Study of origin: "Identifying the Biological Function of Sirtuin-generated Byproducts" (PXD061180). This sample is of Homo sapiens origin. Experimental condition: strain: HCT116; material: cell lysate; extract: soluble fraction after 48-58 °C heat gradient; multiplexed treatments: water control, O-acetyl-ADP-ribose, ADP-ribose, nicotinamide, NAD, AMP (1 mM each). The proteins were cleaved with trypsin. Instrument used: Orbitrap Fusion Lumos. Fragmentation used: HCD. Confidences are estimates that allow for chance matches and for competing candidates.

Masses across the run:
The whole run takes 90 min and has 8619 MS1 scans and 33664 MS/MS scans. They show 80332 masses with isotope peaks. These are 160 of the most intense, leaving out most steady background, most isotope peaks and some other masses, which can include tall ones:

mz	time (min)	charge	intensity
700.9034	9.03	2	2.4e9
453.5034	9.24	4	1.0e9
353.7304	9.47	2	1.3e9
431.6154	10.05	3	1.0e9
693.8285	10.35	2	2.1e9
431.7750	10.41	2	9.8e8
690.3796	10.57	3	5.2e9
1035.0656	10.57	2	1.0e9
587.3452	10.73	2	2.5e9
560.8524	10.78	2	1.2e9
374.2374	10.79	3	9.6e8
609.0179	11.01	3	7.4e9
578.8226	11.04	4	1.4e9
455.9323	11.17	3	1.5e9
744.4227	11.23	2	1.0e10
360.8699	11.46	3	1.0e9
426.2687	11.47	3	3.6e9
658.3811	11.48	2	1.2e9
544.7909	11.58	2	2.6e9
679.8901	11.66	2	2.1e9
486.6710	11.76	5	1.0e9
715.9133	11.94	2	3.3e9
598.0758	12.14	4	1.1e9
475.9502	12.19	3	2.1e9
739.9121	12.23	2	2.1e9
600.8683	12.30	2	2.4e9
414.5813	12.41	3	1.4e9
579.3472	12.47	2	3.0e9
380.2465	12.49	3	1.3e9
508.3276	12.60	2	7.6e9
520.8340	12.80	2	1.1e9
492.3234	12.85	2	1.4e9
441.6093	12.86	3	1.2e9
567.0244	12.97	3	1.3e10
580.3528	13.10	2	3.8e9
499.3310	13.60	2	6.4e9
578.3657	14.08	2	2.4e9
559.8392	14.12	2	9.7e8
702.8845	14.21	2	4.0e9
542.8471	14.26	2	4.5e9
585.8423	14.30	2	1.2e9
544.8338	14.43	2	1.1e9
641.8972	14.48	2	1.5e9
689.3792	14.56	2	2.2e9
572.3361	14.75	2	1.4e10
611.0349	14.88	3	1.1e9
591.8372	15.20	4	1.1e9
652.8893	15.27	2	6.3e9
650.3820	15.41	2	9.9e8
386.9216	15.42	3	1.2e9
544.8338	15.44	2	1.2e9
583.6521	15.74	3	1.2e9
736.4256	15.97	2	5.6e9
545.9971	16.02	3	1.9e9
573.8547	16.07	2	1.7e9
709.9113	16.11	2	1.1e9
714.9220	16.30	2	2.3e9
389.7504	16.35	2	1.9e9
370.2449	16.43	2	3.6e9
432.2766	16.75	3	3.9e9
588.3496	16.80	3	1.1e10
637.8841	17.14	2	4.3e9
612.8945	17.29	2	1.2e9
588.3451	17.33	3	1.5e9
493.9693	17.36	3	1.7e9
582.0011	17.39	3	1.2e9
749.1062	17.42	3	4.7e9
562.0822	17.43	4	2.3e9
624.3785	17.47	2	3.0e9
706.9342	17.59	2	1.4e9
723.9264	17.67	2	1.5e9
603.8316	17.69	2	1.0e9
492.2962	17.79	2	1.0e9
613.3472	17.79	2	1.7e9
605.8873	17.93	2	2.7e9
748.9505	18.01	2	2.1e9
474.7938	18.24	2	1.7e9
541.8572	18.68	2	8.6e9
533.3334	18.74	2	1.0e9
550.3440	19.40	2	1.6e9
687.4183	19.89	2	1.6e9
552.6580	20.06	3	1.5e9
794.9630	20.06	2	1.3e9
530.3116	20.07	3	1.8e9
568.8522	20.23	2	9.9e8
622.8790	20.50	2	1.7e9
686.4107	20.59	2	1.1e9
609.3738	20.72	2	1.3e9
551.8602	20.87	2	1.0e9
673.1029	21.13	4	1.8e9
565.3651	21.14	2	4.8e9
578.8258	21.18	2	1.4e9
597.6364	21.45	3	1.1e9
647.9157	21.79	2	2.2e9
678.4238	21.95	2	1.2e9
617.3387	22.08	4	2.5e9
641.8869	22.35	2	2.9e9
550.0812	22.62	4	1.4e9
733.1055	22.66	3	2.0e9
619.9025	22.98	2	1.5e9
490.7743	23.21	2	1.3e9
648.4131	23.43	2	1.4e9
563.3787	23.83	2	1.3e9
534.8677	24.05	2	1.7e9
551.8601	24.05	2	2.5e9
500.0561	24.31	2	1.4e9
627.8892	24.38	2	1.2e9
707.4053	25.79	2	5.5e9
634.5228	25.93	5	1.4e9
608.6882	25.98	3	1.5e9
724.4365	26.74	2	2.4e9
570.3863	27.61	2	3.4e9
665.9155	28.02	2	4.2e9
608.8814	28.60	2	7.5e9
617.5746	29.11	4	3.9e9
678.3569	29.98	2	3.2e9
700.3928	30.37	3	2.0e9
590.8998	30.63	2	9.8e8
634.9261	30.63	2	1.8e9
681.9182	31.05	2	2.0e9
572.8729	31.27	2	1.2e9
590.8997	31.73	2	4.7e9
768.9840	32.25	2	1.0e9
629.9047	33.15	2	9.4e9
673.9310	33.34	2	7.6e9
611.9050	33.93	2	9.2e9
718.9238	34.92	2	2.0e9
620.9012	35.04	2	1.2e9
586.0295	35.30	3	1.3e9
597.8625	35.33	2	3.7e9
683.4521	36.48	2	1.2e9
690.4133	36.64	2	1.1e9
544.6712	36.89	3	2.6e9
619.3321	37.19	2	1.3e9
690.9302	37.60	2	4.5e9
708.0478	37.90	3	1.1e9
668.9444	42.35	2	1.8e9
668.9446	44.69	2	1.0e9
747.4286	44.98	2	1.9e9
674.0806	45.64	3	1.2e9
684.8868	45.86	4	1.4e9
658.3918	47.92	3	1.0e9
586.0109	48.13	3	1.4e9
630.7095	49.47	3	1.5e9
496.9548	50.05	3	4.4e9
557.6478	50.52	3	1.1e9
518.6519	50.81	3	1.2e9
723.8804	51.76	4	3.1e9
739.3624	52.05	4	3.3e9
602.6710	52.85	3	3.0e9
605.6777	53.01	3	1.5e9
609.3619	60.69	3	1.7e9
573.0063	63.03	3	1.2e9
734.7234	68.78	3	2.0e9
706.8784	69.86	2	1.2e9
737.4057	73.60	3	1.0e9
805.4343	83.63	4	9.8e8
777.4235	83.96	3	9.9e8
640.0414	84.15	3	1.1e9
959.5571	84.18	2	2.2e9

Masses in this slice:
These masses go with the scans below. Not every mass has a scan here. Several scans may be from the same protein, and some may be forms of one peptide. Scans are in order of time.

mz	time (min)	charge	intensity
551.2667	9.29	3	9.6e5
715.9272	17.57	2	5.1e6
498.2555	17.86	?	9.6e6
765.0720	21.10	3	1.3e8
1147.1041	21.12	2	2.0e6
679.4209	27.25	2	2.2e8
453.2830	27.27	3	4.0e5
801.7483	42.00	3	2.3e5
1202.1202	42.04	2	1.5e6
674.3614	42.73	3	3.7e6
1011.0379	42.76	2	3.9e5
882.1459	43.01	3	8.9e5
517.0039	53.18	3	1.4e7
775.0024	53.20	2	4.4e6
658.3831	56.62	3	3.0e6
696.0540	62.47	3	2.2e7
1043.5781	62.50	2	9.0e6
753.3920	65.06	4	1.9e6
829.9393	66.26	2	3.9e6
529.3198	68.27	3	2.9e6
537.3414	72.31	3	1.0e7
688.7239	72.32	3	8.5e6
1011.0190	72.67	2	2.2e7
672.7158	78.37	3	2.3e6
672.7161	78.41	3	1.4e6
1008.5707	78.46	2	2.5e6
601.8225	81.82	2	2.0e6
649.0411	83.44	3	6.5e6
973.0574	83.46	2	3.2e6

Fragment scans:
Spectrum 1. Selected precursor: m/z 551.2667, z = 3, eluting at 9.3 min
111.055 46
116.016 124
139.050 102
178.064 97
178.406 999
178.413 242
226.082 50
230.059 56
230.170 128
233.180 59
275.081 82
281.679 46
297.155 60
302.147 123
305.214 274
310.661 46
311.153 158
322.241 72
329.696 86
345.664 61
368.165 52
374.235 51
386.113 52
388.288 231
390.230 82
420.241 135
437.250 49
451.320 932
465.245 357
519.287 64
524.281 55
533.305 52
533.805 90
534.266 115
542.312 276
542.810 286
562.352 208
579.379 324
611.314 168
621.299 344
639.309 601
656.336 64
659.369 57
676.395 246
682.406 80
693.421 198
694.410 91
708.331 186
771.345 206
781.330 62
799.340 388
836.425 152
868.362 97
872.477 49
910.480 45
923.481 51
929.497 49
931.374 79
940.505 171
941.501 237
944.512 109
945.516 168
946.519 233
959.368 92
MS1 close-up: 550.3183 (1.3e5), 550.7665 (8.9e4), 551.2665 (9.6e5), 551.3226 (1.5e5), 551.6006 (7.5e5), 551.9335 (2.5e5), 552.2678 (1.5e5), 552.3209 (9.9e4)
Explained peaks:
- 275.08: internal C[Carbamidomethyl]N
- 281.68: y2-NH3++
- 305.21: intact tag
- 437.25: a1
- 451.32: y1
- 465.25: b1
- 524.28: a2
- 534.27: b2-H2O
- 562.35: y2-NH3
- 579.38: y2
- 611.31: a3
- 621.30: b3-H2O
- 639.31: b3
- 676.40: y3-NH3
- 693.42: y3
- 771.35: a4
- 781.33: b4-H2O
- 799.34: b4
- 836.43: y4-NH3
- 931.37: a5
- 959.37: b5
Hits:
* [TMTpro]-C[Carbamidomethyl]SSC[Carbamidomethyl]C[Carbamidomethyl]NQK[TMTpro] | secure, 99%
Source protein: Phosphatidylinositol-3,5-bisphosphate 3-phosphatase MTMR3 (MTMR3, Q13615)

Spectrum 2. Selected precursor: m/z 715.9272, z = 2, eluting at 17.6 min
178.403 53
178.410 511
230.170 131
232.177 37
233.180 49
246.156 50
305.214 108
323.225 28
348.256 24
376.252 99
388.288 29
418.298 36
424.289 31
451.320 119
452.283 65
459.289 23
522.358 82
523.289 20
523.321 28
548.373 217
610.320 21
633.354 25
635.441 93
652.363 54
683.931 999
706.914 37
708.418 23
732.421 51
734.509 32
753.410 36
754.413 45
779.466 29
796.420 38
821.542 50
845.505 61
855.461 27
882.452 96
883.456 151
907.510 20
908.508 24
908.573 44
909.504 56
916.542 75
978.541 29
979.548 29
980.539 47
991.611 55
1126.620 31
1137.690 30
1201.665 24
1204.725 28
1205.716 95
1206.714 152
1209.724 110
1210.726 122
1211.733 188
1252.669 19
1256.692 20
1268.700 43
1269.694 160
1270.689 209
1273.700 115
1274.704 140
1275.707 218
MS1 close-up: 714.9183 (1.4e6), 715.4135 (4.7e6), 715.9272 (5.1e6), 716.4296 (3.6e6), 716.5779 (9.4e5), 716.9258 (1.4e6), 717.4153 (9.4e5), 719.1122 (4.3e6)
Explained peaks:
- 305.21: intact tag
- 348.26: a1
- 376.25: b1
- 451.32: y1
- 459.29: b2-CH4SO
- 522.36: y2
- 523.29: b2
- 610.32: b3
- 633.35: b4-CH4SO
- 635.44: y3
- 683.93: p-CH4SO++
- 732.42: b5-CH4SO
- 734.51: y4
- 796.42: b5
- 821.54: y5
- 845.51: b6-CH4SO
- 908.57: y6
- 909.50: b6
- 916.54: b7-CH4SO
- 980.54: b7
- 991.61: y7-CH4SO
Hits:
* [TMTpro]-AM[Oxidation]SSVLAK[TMTpro] | probable, 85%
Source protein: Eukaryotic translation initiation factor 3 subunit A (EIF3A, Q14152)

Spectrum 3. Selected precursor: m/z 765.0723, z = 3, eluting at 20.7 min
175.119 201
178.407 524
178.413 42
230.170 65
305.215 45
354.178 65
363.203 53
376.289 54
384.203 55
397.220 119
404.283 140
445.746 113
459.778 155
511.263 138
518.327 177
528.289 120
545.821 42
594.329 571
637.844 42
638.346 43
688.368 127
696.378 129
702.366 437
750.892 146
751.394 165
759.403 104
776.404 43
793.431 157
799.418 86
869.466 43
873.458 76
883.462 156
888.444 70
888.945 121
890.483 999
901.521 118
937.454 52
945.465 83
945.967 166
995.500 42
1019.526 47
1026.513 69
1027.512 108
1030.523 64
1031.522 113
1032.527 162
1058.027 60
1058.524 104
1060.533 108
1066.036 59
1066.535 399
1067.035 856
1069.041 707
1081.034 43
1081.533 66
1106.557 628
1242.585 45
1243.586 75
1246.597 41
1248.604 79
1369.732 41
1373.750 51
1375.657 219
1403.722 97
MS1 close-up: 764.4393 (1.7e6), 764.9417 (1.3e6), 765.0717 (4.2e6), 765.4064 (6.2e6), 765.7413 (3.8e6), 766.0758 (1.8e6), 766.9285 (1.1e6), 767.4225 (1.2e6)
Explained peaks:
- 175.12: y1
- 305.22: intact tag
- 354.18: internal PGAQ
- 363.20: internal PPPA
- 376.29: a1
- 397.22: y8++
- 404.28: b1
- 445.75: y9++
- 459.78: b5++
- 511.26: y5-NH3
- 518.33: b2
- 528.29: y5
- 594.33: b8++
- 637.84: b9++
- 638.35: b9++ M+1
- 696.38: y7
- 702.37: b10++
- 750.89: b11++
- 751.39: b11++ M+1
- 759.40: p-NH3+++
- 776.40: y8-NH3
- 793.43: y8
- 799.42: b12++
- 873.46: y9-NH3
- 883.46: b14++
- 888.44: y17++
- 888.95: y17++ M+1
- 890.48: y9
- 901.52: b5-NH3
- 945.47: y18++
- 945.97: y18++ M+1
- 1019.53: y10
- 1106.56: y11
- 1375.66: y14
- 1403.72: b10
Hits:
* [TMTpro]-VNPFRPGDSEPPPAPGAQR | secure, 99%
Source protein: Zyxin (ZYX, Q15942)

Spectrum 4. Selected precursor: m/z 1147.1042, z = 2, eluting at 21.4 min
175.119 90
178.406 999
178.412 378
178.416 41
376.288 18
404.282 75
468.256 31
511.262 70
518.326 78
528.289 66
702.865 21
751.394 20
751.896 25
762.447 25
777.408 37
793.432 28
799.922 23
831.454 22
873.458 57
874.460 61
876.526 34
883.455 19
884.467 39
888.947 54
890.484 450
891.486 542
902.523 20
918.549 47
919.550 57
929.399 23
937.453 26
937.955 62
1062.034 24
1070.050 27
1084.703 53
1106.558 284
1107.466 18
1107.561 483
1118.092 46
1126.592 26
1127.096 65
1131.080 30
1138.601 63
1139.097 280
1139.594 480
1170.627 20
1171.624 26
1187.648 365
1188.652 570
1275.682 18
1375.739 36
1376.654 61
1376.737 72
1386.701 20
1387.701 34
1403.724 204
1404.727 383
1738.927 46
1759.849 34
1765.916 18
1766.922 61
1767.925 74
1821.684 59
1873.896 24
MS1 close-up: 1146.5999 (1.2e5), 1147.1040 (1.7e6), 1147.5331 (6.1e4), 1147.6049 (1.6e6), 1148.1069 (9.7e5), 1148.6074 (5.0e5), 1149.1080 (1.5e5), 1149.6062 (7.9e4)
The same neutral mass as scan 3, in a different charge state. The peaks in common include scan 3's b2, b10, b14++, y1, y5, y8, y9 and y11.
Explained peaks:
- 175.12: y1
- 376.29: a1
- 404.28: b1
- 511.26: y5-NH3
- 518.33: b2
- 528.29: y5
- 762.45: b4
- 793.43: y8
- 873.46: y9-NH3
- 874.46: b14-H2O++
- 883.46: b14++
- 890.48: y9
- 918.55: b5
- 1106.56: y11
- 1170.63: b8-NH3
- 1171.62: b8-NH3 M+1
- 1187.65: b8
- 1386.70: b10-NH3
- 1403.72: b10
- 1765.92: b14
Hits:
* [TMTpro]-VNPFRPGDSEPPPAPGAQR | secure, 99%
Source protein: Zyxin (ZYX, Q15942)

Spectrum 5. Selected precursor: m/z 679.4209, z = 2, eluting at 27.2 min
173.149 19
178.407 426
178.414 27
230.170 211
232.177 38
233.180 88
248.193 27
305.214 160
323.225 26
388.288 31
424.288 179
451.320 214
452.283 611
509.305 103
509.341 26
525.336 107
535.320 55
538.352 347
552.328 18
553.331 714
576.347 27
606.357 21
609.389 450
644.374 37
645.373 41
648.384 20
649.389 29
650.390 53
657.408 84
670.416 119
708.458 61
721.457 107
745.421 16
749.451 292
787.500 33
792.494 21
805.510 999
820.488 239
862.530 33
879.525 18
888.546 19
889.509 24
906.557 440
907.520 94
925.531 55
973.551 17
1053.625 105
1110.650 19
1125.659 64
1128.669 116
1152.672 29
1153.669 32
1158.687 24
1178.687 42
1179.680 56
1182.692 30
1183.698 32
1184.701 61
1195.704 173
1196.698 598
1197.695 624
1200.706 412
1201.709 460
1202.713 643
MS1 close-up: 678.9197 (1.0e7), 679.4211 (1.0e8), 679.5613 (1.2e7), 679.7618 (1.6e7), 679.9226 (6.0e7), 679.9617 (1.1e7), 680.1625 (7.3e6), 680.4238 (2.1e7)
Explained peaks:
- 305.21: intact tag
- 424.29: a1
- 451.32: y1
- 452.28: b1
- 525.34: a2
- 535.32: b2-H2O
- 538.35: y2
- 553.33: b2
- 609.39: y3
- 670.42: p-H2O++
- 708.46: y4
- 721.46: a4
- 749.45: b4
- 787.50: y5-H2O
- 792.49: a5
- 805.51: y5
- 820.49: b5
- 879.53: a6
- 888.55: y6-H2O
- 889.51: b6-H2O
- 906.56: y6
- 907.52: b6
Hits:
* [TMTpro]-FTPVASK[TMTpro] | secure, 99%
Source protein: Zyxin (ZYX, Q15942)

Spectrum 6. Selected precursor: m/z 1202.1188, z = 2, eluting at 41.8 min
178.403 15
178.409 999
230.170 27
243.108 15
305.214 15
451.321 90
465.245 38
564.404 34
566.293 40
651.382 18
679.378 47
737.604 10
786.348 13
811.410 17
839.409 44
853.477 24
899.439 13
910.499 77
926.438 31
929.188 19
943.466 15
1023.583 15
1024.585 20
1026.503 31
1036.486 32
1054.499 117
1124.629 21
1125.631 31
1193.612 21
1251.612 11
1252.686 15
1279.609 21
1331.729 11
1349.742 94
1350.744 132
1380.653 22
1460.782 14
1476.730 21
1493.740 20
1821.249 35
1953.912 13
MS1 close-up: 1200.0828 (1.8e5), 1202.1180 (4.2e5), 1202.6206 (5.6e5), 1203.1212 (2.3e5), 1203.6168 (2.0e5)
Explained peaks:
- 305.21: intact tag
- 451.32: y1
- 465.25: b1
- 564.40: y2
- 566.29: b2
- 651.38: a3
- 679.38: b3
- 811.41: a4
- 839.41: b4
- 853.48: y4
- 910.50: y5
- 926.44: b5
- 1023.58: y6
- 1026.50: a6
- 1036.49: b6-H2O
- 1054.50: b6
- 1124.63: y7
- 1193.61: p-NH3++
- 1251.61: a9
- 1252.69: y9
- 1279.61: b9
- 1331.73: y10-H2O
- 1349.74: y10
- 1350.74: y10 M+1
- 1380.65: b10
- 1460.78: y11-NH3
- 1493.74: b11
Hits:
* [TMTpro]-C[Carbamidomethyl]TLC[Carbamidomethyl]SQPGATIGC[Carbamidomethyl]EIK[TMTpro] | secure, 99%
Source protein: PHD finger protein 6 (PHF6, Q8IWS0)

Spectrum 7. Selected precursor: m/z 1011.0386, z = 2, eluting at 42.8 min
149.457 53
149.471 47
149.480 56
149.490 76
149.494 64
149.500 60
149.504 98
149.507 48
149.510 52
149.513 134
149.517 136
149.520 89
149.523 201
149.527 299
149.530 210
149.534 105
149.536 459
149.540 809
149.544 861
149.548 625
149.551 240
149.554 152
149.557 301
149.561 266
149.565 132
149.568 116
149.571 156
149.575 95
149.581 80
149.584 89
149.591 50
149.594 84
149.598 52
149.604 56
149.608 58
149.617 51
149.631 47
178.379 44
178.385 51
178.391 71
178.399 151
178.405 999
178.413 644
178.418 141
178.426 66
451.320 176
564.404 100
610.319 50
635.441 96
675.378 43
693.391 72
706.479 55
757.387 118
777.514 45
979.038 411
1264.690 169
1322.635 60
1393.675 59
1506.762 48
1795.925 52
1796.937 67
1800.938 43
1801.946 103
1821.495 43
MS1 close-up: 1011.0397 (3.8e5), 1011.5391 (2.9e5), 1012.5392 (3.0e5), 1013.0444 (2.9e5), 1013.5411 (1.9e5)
Explained peaks:
- 451.32: y1
- 564.40: y2
- 610.32: b3
- 635.44: y3
- 693.39: b4-CH4SO
- 706.48: y4
- 757.39: b4
- 777.51: y5
- 979.04: p-CH4SO++
- 1264.69: y9
- 1322.64: b10-CH4SO
- 1393.68: b11-CH4SO
- 1506.76: b12-CH4SO
Hits:
* [TMTpro]-M[Oxidation]ASFPEC[Carbamidomethyl]TAAAIK[TMTpro] | probable, 90%
Source protein: Ribosome-recycling factor, mitochondrial (MRRF, Q96E11)

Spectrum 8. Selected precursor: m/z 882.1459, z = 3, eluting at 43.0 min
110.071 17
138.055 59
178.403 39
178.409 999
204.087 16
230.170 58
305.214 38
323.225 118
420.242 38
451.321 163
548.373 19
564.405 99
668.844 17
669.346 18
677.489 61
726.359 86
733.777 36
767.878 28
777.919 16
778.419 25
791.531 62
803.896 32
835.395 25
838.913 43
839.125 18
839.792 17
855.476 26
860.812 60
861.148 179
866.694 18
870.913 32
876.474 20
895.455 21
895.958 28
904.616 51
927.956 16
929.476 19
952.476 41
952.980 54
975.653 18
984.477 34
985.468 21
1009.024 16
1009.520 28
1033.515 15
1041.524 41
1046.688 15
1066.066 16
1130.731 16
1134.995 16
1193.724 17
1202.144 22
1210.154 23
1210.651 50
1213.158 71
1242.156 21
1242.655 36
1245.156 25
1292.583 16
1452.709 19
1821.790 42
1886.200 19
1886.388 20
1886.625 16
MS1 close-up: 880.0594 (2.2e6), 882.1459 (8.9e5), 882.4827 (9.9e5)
Explained peaks: nothing assigned
Hits: unidentified

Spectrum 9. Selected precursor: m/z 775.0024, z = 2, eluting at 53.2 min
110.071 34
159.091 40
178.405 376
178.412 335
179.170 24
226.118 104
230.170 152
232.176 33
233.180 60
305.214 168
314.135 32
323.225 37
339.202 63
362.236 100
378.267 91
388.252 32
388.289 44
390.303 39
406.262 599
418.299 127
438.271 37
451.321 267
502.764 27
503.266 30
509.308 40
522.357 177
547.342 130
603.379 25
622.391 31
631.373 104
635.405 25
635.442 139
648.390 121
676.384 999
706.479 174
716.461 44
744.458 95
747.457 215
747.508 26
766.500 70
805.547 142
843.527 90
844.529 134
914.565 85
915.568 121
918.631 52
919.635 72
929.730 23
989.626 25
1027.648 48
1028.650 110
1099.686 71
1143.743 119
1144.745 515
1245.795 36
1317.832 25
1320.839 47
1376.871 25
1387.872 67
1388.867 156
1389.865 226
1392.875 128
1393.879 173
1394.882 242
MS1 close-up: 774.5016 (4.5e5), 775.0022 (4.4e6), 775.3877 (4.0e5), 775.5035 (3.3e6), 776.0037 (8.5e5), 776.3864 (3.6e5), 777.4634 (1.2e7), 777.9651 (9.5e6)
Explained peaks:
- 305.21: intact tag
- 339.20: internal PQI
- 378.27: a1
- 406.26: b1
- 438.27: internal PQIV
- 451.32: y1
- 509.31: internal PQIVA
- 522.36: y2
- 603.38: a3
- 622.39: internal PQIVAL
- 631.37: b3
- 635.44: y3
- 706.48: y4
- 716.46: a4
- 744.46: b4
- 805.55: y5
- 843.53: b5
- 914.57: b6
- 918.63: y6
- 1027.65: b7
- 1143.74: y8
Hits:
* [TMTpro]-TPQIVALAK[TMTpro] | secure, 99%
Source protein: Phosphatidylinositol-3,5-bisphosphate 3-phosphatase MTMR3 (MTMR3, Q13615) (or a close relative)

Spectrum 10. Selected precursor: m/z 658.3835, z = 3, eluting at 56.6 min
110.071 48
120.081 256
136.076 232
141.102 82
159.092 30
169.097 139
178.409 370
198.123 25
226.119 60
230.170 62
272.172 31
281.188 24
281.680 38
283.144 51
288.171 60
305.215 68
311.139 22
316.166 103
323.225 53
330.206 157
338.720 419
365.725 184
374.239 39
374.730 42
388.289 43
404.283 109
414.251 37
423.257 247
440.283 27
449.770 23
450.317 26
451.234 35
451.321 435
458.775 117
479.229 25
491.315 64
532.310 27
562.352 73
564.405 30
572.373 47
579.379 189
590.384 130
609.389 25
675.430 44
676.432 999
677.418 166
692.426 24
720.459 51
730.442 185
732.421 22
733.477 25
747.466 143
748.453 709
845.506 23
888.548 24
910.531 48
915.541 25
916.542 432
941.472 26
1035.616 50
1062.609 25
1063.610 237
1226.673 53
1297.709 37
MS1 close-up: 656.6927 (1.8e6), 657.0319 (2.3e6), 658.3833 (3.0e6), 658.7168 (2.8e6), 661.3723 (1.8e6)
Explained peaks:
- 120.08: imm(F)
- 136.08: imm(Y)
- 141.10: internal AP-CO
- 169.10: internal AP
- 198.12: internal PQ-CO
- 226.12: internal PQ
- 281.68: y2-NH3++
- 283.14: internal FY-CO
- 305.22: intact tag
- 311.14: internal FY
- 316.17: internal PAF
- 330.21: y3-NH3++
- 338.72: y3++
- 365.73: y4-NH3++
- 374.24: y4++
- 404.28: b1
- 451.32: y1
- 479.23: internal PAFY
- 491.32: b2
- 562.35: y2-NH3
- 572.37: b3-H2O
- 579.38: y2
- 590.38: b3
- 676.43: y3
- 677.42: b4
- 720.46: a5
- 730.44: b5-H2O
- 747.47: y4
- 748.45: b5
- 845.51: b6
- 888.55: a7
- 910.53: y5
- 916.54: b7
- 1035.62: a8
- 1063.61: b8
- 1226.67: b9
- 1297.71: b10
Hits:
* [TMTpro]-VSVSAPAFYAPQK[TMTpro] | secure, 99%
Source protein: Zyxin (ZYX, Q15942)

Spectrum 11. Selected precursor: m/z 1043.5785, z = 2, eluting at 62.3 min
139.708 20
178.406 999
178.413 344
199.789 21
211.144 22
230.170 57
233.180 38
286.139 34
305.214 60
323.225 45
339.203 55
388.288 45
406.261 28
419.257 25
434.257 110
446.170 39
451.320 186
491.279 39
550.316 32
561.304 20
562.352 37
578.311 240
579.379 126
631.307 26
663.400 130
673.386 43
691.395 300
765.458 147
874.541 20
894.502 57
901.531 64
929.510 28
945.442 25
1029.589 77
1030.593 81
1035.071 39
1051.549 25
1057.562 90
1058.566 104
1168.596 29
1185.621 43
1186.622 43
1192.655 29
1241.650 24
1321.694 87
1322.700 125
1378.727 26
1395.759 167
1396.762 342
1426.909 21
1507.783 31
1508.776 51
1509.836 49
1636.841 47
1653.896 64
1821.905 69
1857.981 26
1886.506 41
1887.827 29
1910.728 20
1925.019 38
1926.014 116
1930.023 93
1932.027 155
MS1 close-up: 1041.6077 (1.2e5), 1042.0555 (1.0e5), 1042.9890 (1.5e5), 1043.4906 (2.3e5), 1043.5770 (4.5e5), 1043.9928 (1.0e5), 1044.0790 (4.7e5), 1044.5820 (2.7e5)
Explained peaks:
- 305.21: intact tag
- 339.20: internal PLQ
- 406.26: a1
- 434.26: b1
- 451.32: y1
- 491.28: b2
- 550.32: a3
- 562.35: y2-NH3
- 578.31: b3
- 579.38: y2
- 631.31: internal PLQYE
- 663.40: a4
- 673.39: b4-H2O
- 691.40: b4
- 765.46: y3
- 894.50: y4
- 901.53: b6
- 1029.59: b7
- 1030.59: b7 M+1
- 1035.07: p-NH3++
- 1057.56: y5
- 1058.57: y5 M+1
- 1168.60: y6-NH3
- 1185.62: y6
- 1186.62: y6 M+1
- 1192.66: b8
- 1321.69: b9
- 1322.70: b9 M+1
- 1378.73: y8-NH3
- 1395.76: y8
- 1507.78: b10
- 1508.78: b10 M+1
Hits:
* [TMTpro]-EGSLPLQYEWQK[TMTpro] | secure, 99%
Source protein: Coxsackievirus and adenovirus receptor (CXADR, P78310)

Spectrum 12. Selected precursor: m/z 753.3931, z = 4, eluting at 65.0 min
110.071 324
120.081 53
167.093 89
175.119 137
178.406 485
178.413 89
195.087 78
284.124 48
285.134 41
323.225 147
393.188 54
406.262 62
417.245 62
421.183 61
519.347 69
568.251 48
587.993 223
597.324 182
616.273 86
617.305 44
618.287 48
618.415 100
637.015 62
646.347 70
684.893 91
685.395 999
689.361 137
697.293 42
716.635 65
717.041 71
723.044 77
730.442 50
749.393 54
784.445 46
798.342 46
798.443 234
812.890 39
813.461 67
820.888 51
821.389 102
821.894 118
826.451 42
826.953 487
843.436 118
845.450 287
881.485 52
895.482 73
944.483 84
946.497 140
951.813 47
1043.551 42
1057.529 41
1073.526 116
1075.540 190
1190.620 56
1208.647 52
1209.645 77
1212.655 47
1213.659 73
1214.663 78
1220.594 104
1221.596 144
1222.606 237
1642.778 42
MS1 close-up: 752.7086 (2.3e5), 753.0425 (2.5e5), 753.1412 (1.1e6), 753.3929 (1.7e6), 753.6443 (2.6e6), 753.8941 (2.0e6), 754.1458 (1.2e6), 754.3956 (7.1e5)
Explained peaks: nothing assigned
Hits: not identified

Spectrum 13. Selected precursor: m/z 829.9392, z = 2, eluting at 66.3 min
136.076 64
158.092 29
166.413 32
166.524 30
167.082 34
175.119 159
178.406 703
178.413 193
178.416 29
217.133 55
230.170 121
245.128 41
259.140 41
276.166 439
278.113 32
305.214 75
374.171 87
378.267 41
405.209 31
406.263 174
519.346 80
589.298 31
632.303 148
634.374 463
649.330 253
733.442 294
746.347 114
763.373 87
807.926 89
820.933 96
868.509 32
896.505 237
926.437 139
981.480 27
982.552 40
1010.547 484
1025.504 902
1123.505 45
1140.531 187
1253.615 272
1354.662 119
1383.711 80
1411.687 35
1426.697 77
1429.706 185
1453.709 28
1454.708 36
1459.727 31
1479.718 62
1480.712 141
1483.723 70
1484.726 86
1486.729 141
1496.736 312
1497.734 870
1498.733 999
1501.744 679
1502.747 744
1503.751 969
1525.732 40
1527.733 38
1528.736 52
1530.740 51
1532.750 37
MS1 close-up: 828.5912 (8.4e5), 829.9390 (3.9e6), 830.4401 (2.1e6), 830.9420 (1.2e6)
Explained peaks:
- 136.08: imm(Y)
- 158.09: y1-NH3
- 175.12: y1
- 259.14: y2-NH3
- 276.17: y2
- 305.21: intact tag
- 374.17: internal PFE
- 378.27: a1
- 405.21: y3
- 406.26: b1
- 519.35: b2
- 632.30: y5-NH3
- 634.37: b3
- 649.33: y5
- 733.44: b4
- 746.35: y6-NH3
- 763.37: y6
- 820.93: p-H2O++
- 868.51: a5
- 896.51: b5
- 926.44: y7
- 982.55: a6
- 1010.55: b6
- 1025.50: y8
- 1123.51: y9-NH3
- 1140.53: y9
- 1253.62: y10
- 1383.71: b9
Hits:
* [TMTpro]-TLDVYNPFETR | secure, 99%
Source protein: Secretory carrier-associated membrane protein 3 (SCAMP3, O14828)

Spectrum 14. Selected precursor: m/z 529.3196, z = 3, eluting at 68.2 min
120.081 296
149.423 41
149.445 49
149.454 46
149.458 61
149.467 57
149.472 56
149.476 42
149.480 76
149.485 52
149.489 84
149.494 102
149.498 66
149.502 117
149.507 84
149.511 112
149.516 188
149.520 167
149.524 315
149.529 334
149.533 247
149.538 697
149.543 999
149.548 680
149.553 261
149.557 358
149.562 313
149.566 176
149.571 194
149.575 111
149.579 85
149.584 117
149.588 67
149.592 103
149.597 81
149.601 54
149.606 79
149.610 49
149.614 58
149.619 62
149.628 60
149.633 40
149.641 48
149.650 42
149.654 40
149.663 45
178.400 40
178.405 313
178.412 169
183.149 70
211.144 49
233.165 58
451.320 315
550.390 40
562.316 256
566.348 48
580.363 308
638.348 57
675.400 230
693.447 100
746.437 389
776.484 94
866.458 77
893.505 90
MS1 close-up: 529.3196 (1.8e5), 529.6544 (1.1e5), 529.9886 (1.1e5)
Explained peaks:
- 120.08: imm(F)
- 451.32: y1
- 562.32: b3
- 580.36: y2
- 675.40: b4
- 693.45: y3
- 746.44: b5
- 893.51: b6
Hits:
* [TMTpro]-AADLAFLEK[TMTpro] | secure, 99%
Source protein: Zinc finger and BTB domain-containing protein 41 (ZBTB41, Q5SVQ8)

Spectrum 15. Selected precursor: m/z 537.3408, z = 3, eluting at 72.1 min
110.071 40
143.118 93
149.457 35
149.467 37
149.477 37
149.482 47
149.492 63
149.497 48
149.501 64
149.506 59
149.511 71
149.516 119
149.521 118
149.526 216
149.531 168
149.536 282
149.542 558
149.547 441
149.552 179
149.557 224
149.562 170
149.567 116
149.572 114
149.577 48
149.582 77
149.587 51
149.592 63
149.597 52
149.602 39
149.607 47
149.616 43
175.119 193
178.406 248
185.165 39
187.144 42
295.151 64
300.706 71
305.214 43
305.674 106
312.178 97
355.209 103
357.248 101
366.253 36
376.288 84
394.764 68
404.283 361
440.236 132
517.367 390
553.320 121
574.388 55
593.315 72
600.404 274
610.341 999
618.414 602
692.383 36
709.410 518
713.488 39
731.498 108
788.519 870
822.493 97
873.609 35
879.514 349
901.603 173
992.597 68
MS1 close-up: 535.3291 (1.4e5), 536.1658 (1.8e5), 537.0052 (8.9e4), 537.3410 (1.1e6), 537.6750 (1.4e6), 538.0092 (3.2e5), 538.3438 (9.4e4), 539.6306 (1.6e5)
Explained peaks:
- 110.07: imm(H)
- 175.12: y1
- 295.15: y2-NH3
- 305.21: intact tag
- 305.67: y5++
- 312.18: y2
- 355.21: y6++
- 376.29: a1
- 404.28: b1
- 440.24: y3
- 517.37: b2
- 553.32: y4
- 593.32: y5-NH3
- 600.40: b3-H2O
- 610.34: y5
- 618.41: b3
- 692.38: y6-NH3
- 709.41: y6
- 713.49: b4-H2O
- 731.50: b4
- 788.52: b5
- 822.49: y7
- 873.61: a6
- 879.51: y8
- 901.60: b6
- 992.60: y9
Hits:
* [TMTpro]-VITLGLVGLQHR | secure, 99%
Source protein: Amidophosphoribosyltransferase (PPAT, Q06203)

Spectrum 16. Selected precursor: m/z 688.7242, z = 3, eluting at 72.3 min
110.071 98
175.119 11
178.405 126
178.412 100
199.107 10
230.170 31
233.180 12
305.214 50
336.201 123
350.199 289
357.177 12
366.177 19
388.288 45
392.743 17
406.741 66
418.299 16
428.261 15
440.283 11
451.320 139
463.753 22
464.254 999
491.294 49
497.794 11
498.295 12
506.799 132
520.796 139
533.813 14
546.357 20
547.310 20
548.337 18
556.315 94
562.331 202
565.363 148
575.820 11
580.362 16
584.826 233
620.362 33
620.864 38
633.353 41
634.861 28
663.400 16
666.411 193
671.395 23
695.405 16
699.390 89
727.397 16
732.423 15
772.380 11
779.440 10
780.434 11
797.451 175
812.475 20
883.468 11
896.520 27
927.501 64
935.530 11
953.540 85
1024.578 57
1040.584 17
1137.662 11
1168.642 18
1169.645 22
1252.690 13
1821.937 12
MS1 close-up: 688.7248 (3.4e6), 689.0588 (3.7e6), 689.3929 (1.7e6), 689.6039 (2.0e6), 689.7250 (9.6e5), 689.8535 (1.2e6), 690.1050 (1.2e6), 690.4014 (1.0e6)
Explained peaks:
- 110.07: imm(H)
- 305.21: intact tag
- 350.20: b3++
- 357.18: internal DIAG
- 366.18: internal HLD
- 406.74: b4++
- 451.32: y1
- 464.25: b5++
- 491.29: b1
- 520.80: b6++
- 547.31: b7-H2O++
- 548.34: y2-NH3
- 556.32: b7++
- 562.33: b2
- 565.36: y2
- 575.82: b8-H2O++
- 584.83: b8++
- 666.41: y3
- 671.40: a3
- 699.39: b3
- 779.44: y4-H2O
- 797.45: y4
- 812.48: b4
- 896.52: y5
- 927.50: b5
- 935.53: y6-H2O
- 953.54: y6
- 1024.58: y7
- 1040.58: b6
- 1137.66: y8
- 1168.64: b8
- 1169.65: b8 M+1
- 1252.69: y9
Hits:
* [TMTpro]-WAHLDIAGVMTNK[TMTpro] | secure, 99%
Source protein: Cytosol aminopeptidase (LAP3, P28838)

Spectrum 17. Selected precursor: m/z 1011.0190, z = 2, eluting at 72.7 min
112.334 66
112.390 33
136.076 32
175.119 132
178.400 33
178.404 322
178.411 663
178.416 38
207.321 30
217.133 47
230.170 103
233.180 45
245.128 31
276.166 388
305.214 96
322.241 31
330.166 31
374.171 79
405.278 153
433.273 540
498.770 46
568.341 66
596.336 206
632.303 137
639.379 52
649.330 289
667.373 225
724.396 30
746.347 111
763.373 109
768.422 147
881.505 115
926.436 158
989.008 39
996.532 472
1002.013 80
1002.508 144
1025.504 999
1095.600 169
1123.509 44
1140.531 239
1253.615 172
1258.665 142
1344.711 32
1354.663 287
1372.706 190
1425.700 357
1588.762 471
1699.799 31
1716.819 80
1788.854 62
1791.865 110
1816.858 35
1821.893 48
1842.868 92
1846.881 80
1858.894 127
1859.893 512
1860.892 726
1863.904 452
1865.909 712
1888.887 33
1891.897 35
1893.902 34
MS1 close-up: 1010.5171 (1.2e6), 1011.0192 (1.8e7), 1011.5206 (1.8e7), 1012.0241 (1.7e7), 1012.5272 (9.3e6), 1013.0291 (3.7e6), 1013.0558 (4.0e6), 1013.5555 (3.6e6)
Compared with scan 13, this peptide measures about 362.16 Da heavier. Shared peaks include that scan's y1, y2, y5, y6, y7, y8, y9 and y10. Shifted by that mass: that scan's b1 to 768.42 (b4 here), b2 to 881.51 (b5 here), b3 to 996.53 (b6 here), b4 to 1095.60 (b7 here), b5 to 1258.67 (b8 here).
Explained peaks:
- 136.08: imm(Y)
- 175.12: y1
- 217.13: internal PF-CO
- 245.13: internal PF
- 276.17: y2
- 305.21: intact tag
- 330.17: internal TLD
- 374.17: internal PFE
- 405.28: a1
- 433.27: b1
- 568.34: a2
- 596.34: b2
- 632.30: y5-NH3
- 639.38: a3
- 649.33: y5
- 667.37: b3
- 746.35: y6-NH3
- 763.37: y6
- 768.42: b4
- 881.51: b5
- 926.44: y7
- 996.53: b6
- 1002.01: p-H2O++
- 1002.51: p-NH3++
- 1025.50: y8
- 1095.60: b7
- 1123.51: y9-NH3
- 1140.53: y9
- 1253.62: y10
- 1258.67: b8
- 1344.71: a9
- 1354.66: y11
- 1372.71: b9
- 1425.70: y12
- 1588.76: y13
Hits:
* [TMTpro]-QYATLDVYNPFETR | secure, 99%
Source protein: Secretory carrier-associated membrane protein 3 (SCAMP3, O14828)

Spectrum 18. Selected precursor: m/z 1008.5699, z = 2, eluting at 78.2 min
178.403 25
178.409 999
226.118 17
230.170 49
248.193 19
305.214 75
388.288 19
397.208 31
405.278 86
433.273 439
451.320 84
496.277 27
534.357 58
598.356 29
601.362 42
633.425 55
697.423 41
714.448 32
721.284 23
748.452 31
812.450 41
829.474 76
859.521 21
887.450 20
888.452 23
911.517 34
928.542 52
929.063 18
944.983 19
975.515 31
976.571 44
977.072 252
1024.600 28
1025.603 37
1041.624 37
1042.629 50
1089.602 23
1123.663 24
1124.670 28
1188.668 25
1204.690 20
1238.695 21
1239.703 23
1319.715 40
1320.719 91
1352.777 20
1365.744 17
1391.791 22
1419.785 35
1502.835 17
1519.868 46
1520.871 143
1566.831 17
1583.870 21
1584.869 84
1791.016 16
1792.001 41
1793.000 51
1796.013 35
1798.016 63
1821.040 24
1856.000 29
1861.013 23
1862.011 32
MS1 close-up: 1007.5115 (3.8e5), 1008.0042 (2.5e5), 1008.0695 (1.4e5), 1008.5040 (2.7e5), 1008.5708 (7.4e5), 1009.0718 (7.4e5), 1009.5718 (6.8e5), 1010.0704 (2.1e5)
Explained peaks:
- 305.21: intact tag
- 397.21: internal PALD
- 405.28: a1
- 433.27: b1
- 451.32: y1
- 496.28: internal PALDV
- 534.36: y2-CH4SO
- 598.36: y2
- 601.36: b3
- 633.43: y3-CH4SO
- 697.42: y3
- 714.45: b4
- 748.45: y4-CH4SO
- 812.45: y4
- 829.47: b5
- 911.52: b6-NH3
- 928.54: b6
- 975.52: y5
- 976.57: p-CH4SO++
- 1024.60: b7-NH3
- 1041.62: b7
- 1123.66: y7-CH4SO
- 1124.67: y7-CH4SO M+1
- 1204.69: b8
- 1238.70: y8-CH4SO
- 1239.70: y8-CH4SO M+1
- 1319.72: b9
- 1519.87: y11-CH4SO
- 1566.83: y11-NH3
- 1583.87: y11
Hits:
* [TMTpro]-QPALDVLYDVM[Oxidation]K[TMTpro] | secure, 99%
Source protein: Eukaryotic translation initiation factor 3 subunit A (EIF3A, Q14152)

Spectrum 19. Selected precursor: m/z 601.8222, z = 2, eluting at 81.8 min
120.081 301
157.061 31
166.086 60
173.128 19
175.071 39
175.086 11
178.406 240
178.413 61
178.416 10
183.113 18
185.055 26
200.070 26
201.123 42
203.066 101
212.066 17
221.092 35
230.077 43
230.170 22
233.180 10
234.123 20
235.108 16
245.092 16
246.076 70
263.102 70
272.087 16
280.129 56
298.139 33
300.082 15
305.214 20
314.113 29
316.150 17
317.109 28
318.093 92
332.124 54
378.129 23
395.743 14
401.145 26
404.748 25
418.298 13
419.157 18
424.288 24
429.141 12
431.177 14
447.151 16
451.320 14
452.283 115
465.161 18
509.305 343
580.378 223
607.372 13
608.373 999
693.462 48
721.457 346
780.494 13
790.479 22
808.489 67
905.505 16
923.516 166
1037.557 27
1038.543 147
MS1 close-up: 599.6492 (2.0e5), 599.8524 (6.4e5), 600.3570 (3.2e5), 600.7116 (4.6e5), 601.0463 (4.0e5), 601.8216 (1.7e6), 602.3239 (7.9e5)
Explained peaks:
- 120.08: imm(F)
- 166.09: y1
- 173.13: internal LS-CO
- 175.07: internal SD-CO
- 183.11: internal LS-H2O
- 185.06: internal SD-H2O
- 201.12: internal LS
- 203.07: internal SD
- 230.08: internal DN
- 263.10: y2-NH3
- 280.13: y2
- 298.14: internal LSD-H2O
- 305.21: intact tag
- 316.15: internal LSD
- 317.11: internal SDN
- 378.13: y3-NH3
- 424.29: a1
- 452.28: b1
- 465.16: y4-NH3
- 509.31: b2
- 580.38: a3
- 608.37: b3
- 693.46: a4
- 721.46: b4
- 780.49: a5
- 790.48: b5-H2O
- 808.49: b5
- 905.51: b6-H2O
- 923.52: b6
- 1037.56: b7
Hits:
* [TMTpro]-FGVLSDNF | secure, 99%
Source protein: Amidophosphoribosyltransferase (PPAT, Q06203)

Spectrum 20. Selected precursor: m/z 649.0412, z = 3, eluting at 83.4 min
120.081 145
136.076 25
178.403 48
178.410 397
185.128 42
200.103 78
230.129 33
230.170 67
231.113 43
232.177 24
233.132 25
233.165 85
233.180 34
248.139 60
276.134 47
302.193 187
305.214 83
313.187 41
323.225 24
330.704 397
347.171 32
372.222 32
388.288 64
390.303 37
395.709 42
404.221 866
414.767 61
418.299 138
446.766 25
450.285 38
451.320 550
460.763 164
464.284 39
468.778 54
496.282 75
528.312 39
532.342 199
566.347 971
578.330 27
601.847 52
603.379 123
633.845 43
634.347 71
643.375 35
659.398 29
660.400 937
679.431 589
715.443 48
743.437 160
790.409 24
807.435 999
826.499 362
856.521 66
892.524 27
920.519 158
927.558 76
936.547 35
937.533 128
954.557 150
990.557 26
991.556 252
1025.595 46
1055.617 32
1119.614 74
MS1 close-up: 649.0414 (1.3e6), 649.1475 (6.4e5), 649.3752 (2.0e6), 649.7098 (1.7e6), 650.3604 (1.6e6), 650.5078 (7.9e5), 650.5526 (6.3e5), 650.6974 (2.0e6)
Explained peaks:
- 120.08: imm(F)
- 185.13: internal LA
- 200.10: internal AQ
- 248.14: internal QF-CO
- 276.13: internal QF
- 305.21: intact tag
- 313.19: internal LAQ
- 347.17: internal AQF
- 390.30: a1
- 418.30: b1
- 451.32: y1
- 468.78: y5-H2O++
- 532.34: b2
- 566.35: y2
- 603.38: b3
- 660.40: b4
- 679.43: y3
- 743.44: b5-CH4SO
- 790.41: b5-NH3
- 807.44: b5
- 826.50: y4
- 856.52: b6-CH4SO
- 892.52: a6
- 920.52: b6
- 927.56: b7-CH4SO
- 936.55: y5-H2O
- 937.53: y5-NH3
- 954.56: y5
- 991.56: b7
- 1025.60: y6
- 1055.62: b8-CH4SO
- 1119.61: b8
Hits:
* [TMTpro]-INAGM[Oxidation]LAQFIDK[TMTpro] | secure, 99%
Source protein: Replication protein A 14 kDa subunit (RPA3, P35244)

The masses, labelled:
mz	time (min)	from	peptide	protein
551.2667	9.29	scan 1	[TMTpro]-C[Carbamidomethyl]SSC[Carbamidomethyl]C[Carbamidomethyl]NQK[TMTpro]	MTMR3
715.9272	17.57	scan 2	[TMTpro]-AM[Oxidation]SSVLAK[TMTpro]	EIF3A
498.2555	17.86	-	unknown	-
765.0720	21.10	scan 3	[TMTpro]-VNPFRPGDSEPPPAPGAQR	ZYX
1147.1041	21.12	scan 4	[TMTpro]-VNPFRPGDSEPPPAPGAQR	ZYX
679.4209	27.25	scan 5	[TMTpro]-FTPVASK[TMTpro]	ZYX
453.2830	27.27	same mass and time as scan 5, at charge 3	[TMTpro]-FTPVASK[TMTpro]	ZYX
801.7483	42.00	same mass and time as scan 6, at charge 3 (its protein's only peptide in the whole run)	[TMTpro]-C[Carbamidomethyl]TLC[Carbamidomethyl]SQPGATIGC[Carbamidomethyl]EIK[TMTpro]	PHF6 (rests on one peptide)
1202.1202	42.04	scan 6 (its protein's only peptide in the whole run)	[TMTpro]-C[Carbamidomethyl]TLC[Carbamidomethyl]SQPGATIGC[Carbamidomethyl]EIK[TMTpro]	PHF6 (rests on one peptide)
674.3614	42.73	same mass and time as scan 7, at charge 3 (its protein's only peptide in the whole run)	[TMTpro]-M[Oxidation]ASFPEC[Carbamidomethyl]TAAAIK[TMTpro]	MRRF (rests on one peptide)
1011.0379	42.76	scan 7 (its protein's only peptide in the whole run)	[TMTpro]-M[Oxidation]ASFPEC[Carbamidomethyl]TAAAIK[TMTpro]	MRRF (rests on one peptide)
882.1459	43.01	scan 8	unknown	-
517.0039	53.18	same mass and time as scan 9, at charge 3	[TMTpro]-TPQIVALAK[TMTpro]	MTMR3 (or a close relative)
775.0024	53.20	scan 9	[TMTpro]-TPQIVALAK[TMTpro]	MTMR3 (or a close relative)
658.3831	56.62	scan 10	[TMTpro]-VSVSAPAFYAPQK[TMTpro]	ZYX
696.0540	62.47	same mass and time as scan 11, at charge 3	[TMTpro]-EGSLPLQYEWQK[TMTpro]	CXADR
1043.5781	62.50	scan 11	[TMTpro]-EGSLPLQYEWQK[TMTpro]	CXADR
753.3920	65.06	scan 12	unknown	-
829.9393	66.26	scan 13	[TMTpro]-TLDVYNPFETR	SCAMP3
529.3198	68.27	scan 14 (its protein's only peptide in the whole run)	[TMTpro]-AADLAFLEK[TMTpro]	ZBTB41 (rests on one peptide)
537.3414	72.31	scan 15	[TMTpro]-VITLGLVGLQHR	PPAT
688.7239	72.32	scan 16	[TMTpro]-WAHLDIAGVMTNK[TMTpro]	LAP3
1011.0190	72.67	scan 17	[TMTpro]-QYATLDVYNPFETR	SCAMP3
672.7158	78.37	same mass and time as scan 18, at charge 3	[TMTpro]-QPALDVLYDVM[Oxidation]K[TMTpro]	EIF3A
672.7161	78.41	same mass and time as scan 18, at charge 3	[TMTpro]-QPALDVLYDVM[Oxidation]K[TMTpro]	EIF3A
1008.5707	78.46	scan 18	[TMTpro]-QPALDVLYDVM[Oxidation]K[TMTpro]	EIF3A
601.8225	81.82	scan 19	[TMTpro]-FGVLSDNF	PPAT
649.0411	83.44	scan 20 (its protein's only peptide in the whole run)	[TMTpro]-INAGM[Oxidation]LAQFIDK[TMTpro]	RPA3 (rests on one peptide)
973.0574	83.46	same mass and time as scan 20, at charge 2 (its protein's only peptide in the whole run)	[TMTpro]-INAGM[Oxidation]LAQFIDK[TMTpro]	RPA3 (rests on one peptide)

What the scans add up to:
- Scans 1 and 9: 2 peptides of Phosphatidylinositol-3,5-bisphosphate 3-phosphatase MTMR3 (MTMR3, Q13615). These scans cover residues 420-428 and 1149-1156 of its 1198 residues. 1 of the peptides could also come from a close relative.
- Scans 2 and 18: 2 peptides of Eukaryotic translation initiation factor 3 subunit A (EIF3A, Q14152). These scans cover residues 25-36 and 525-532 of its 1382 residues.
- Scans 3, 4, 5 and 10: 3 peptides of Zyxin (ZYX, Q15942). These scans cover residues 12-24, 36-54 and 273-279 of its 572 residues.
- Scans 13 and 17: 2 peptides of Secretory carrier-associated membrane protein 3 (SCAMP3, O14828). These scans cover residues 34-47 of its 347 residues.
- Scans 15 and 19: 2 peptides of Amidophosphoribosyltransferase (PPAT, Q06203). These scans cover residues 32-43 and 373-380 of its 517 residues.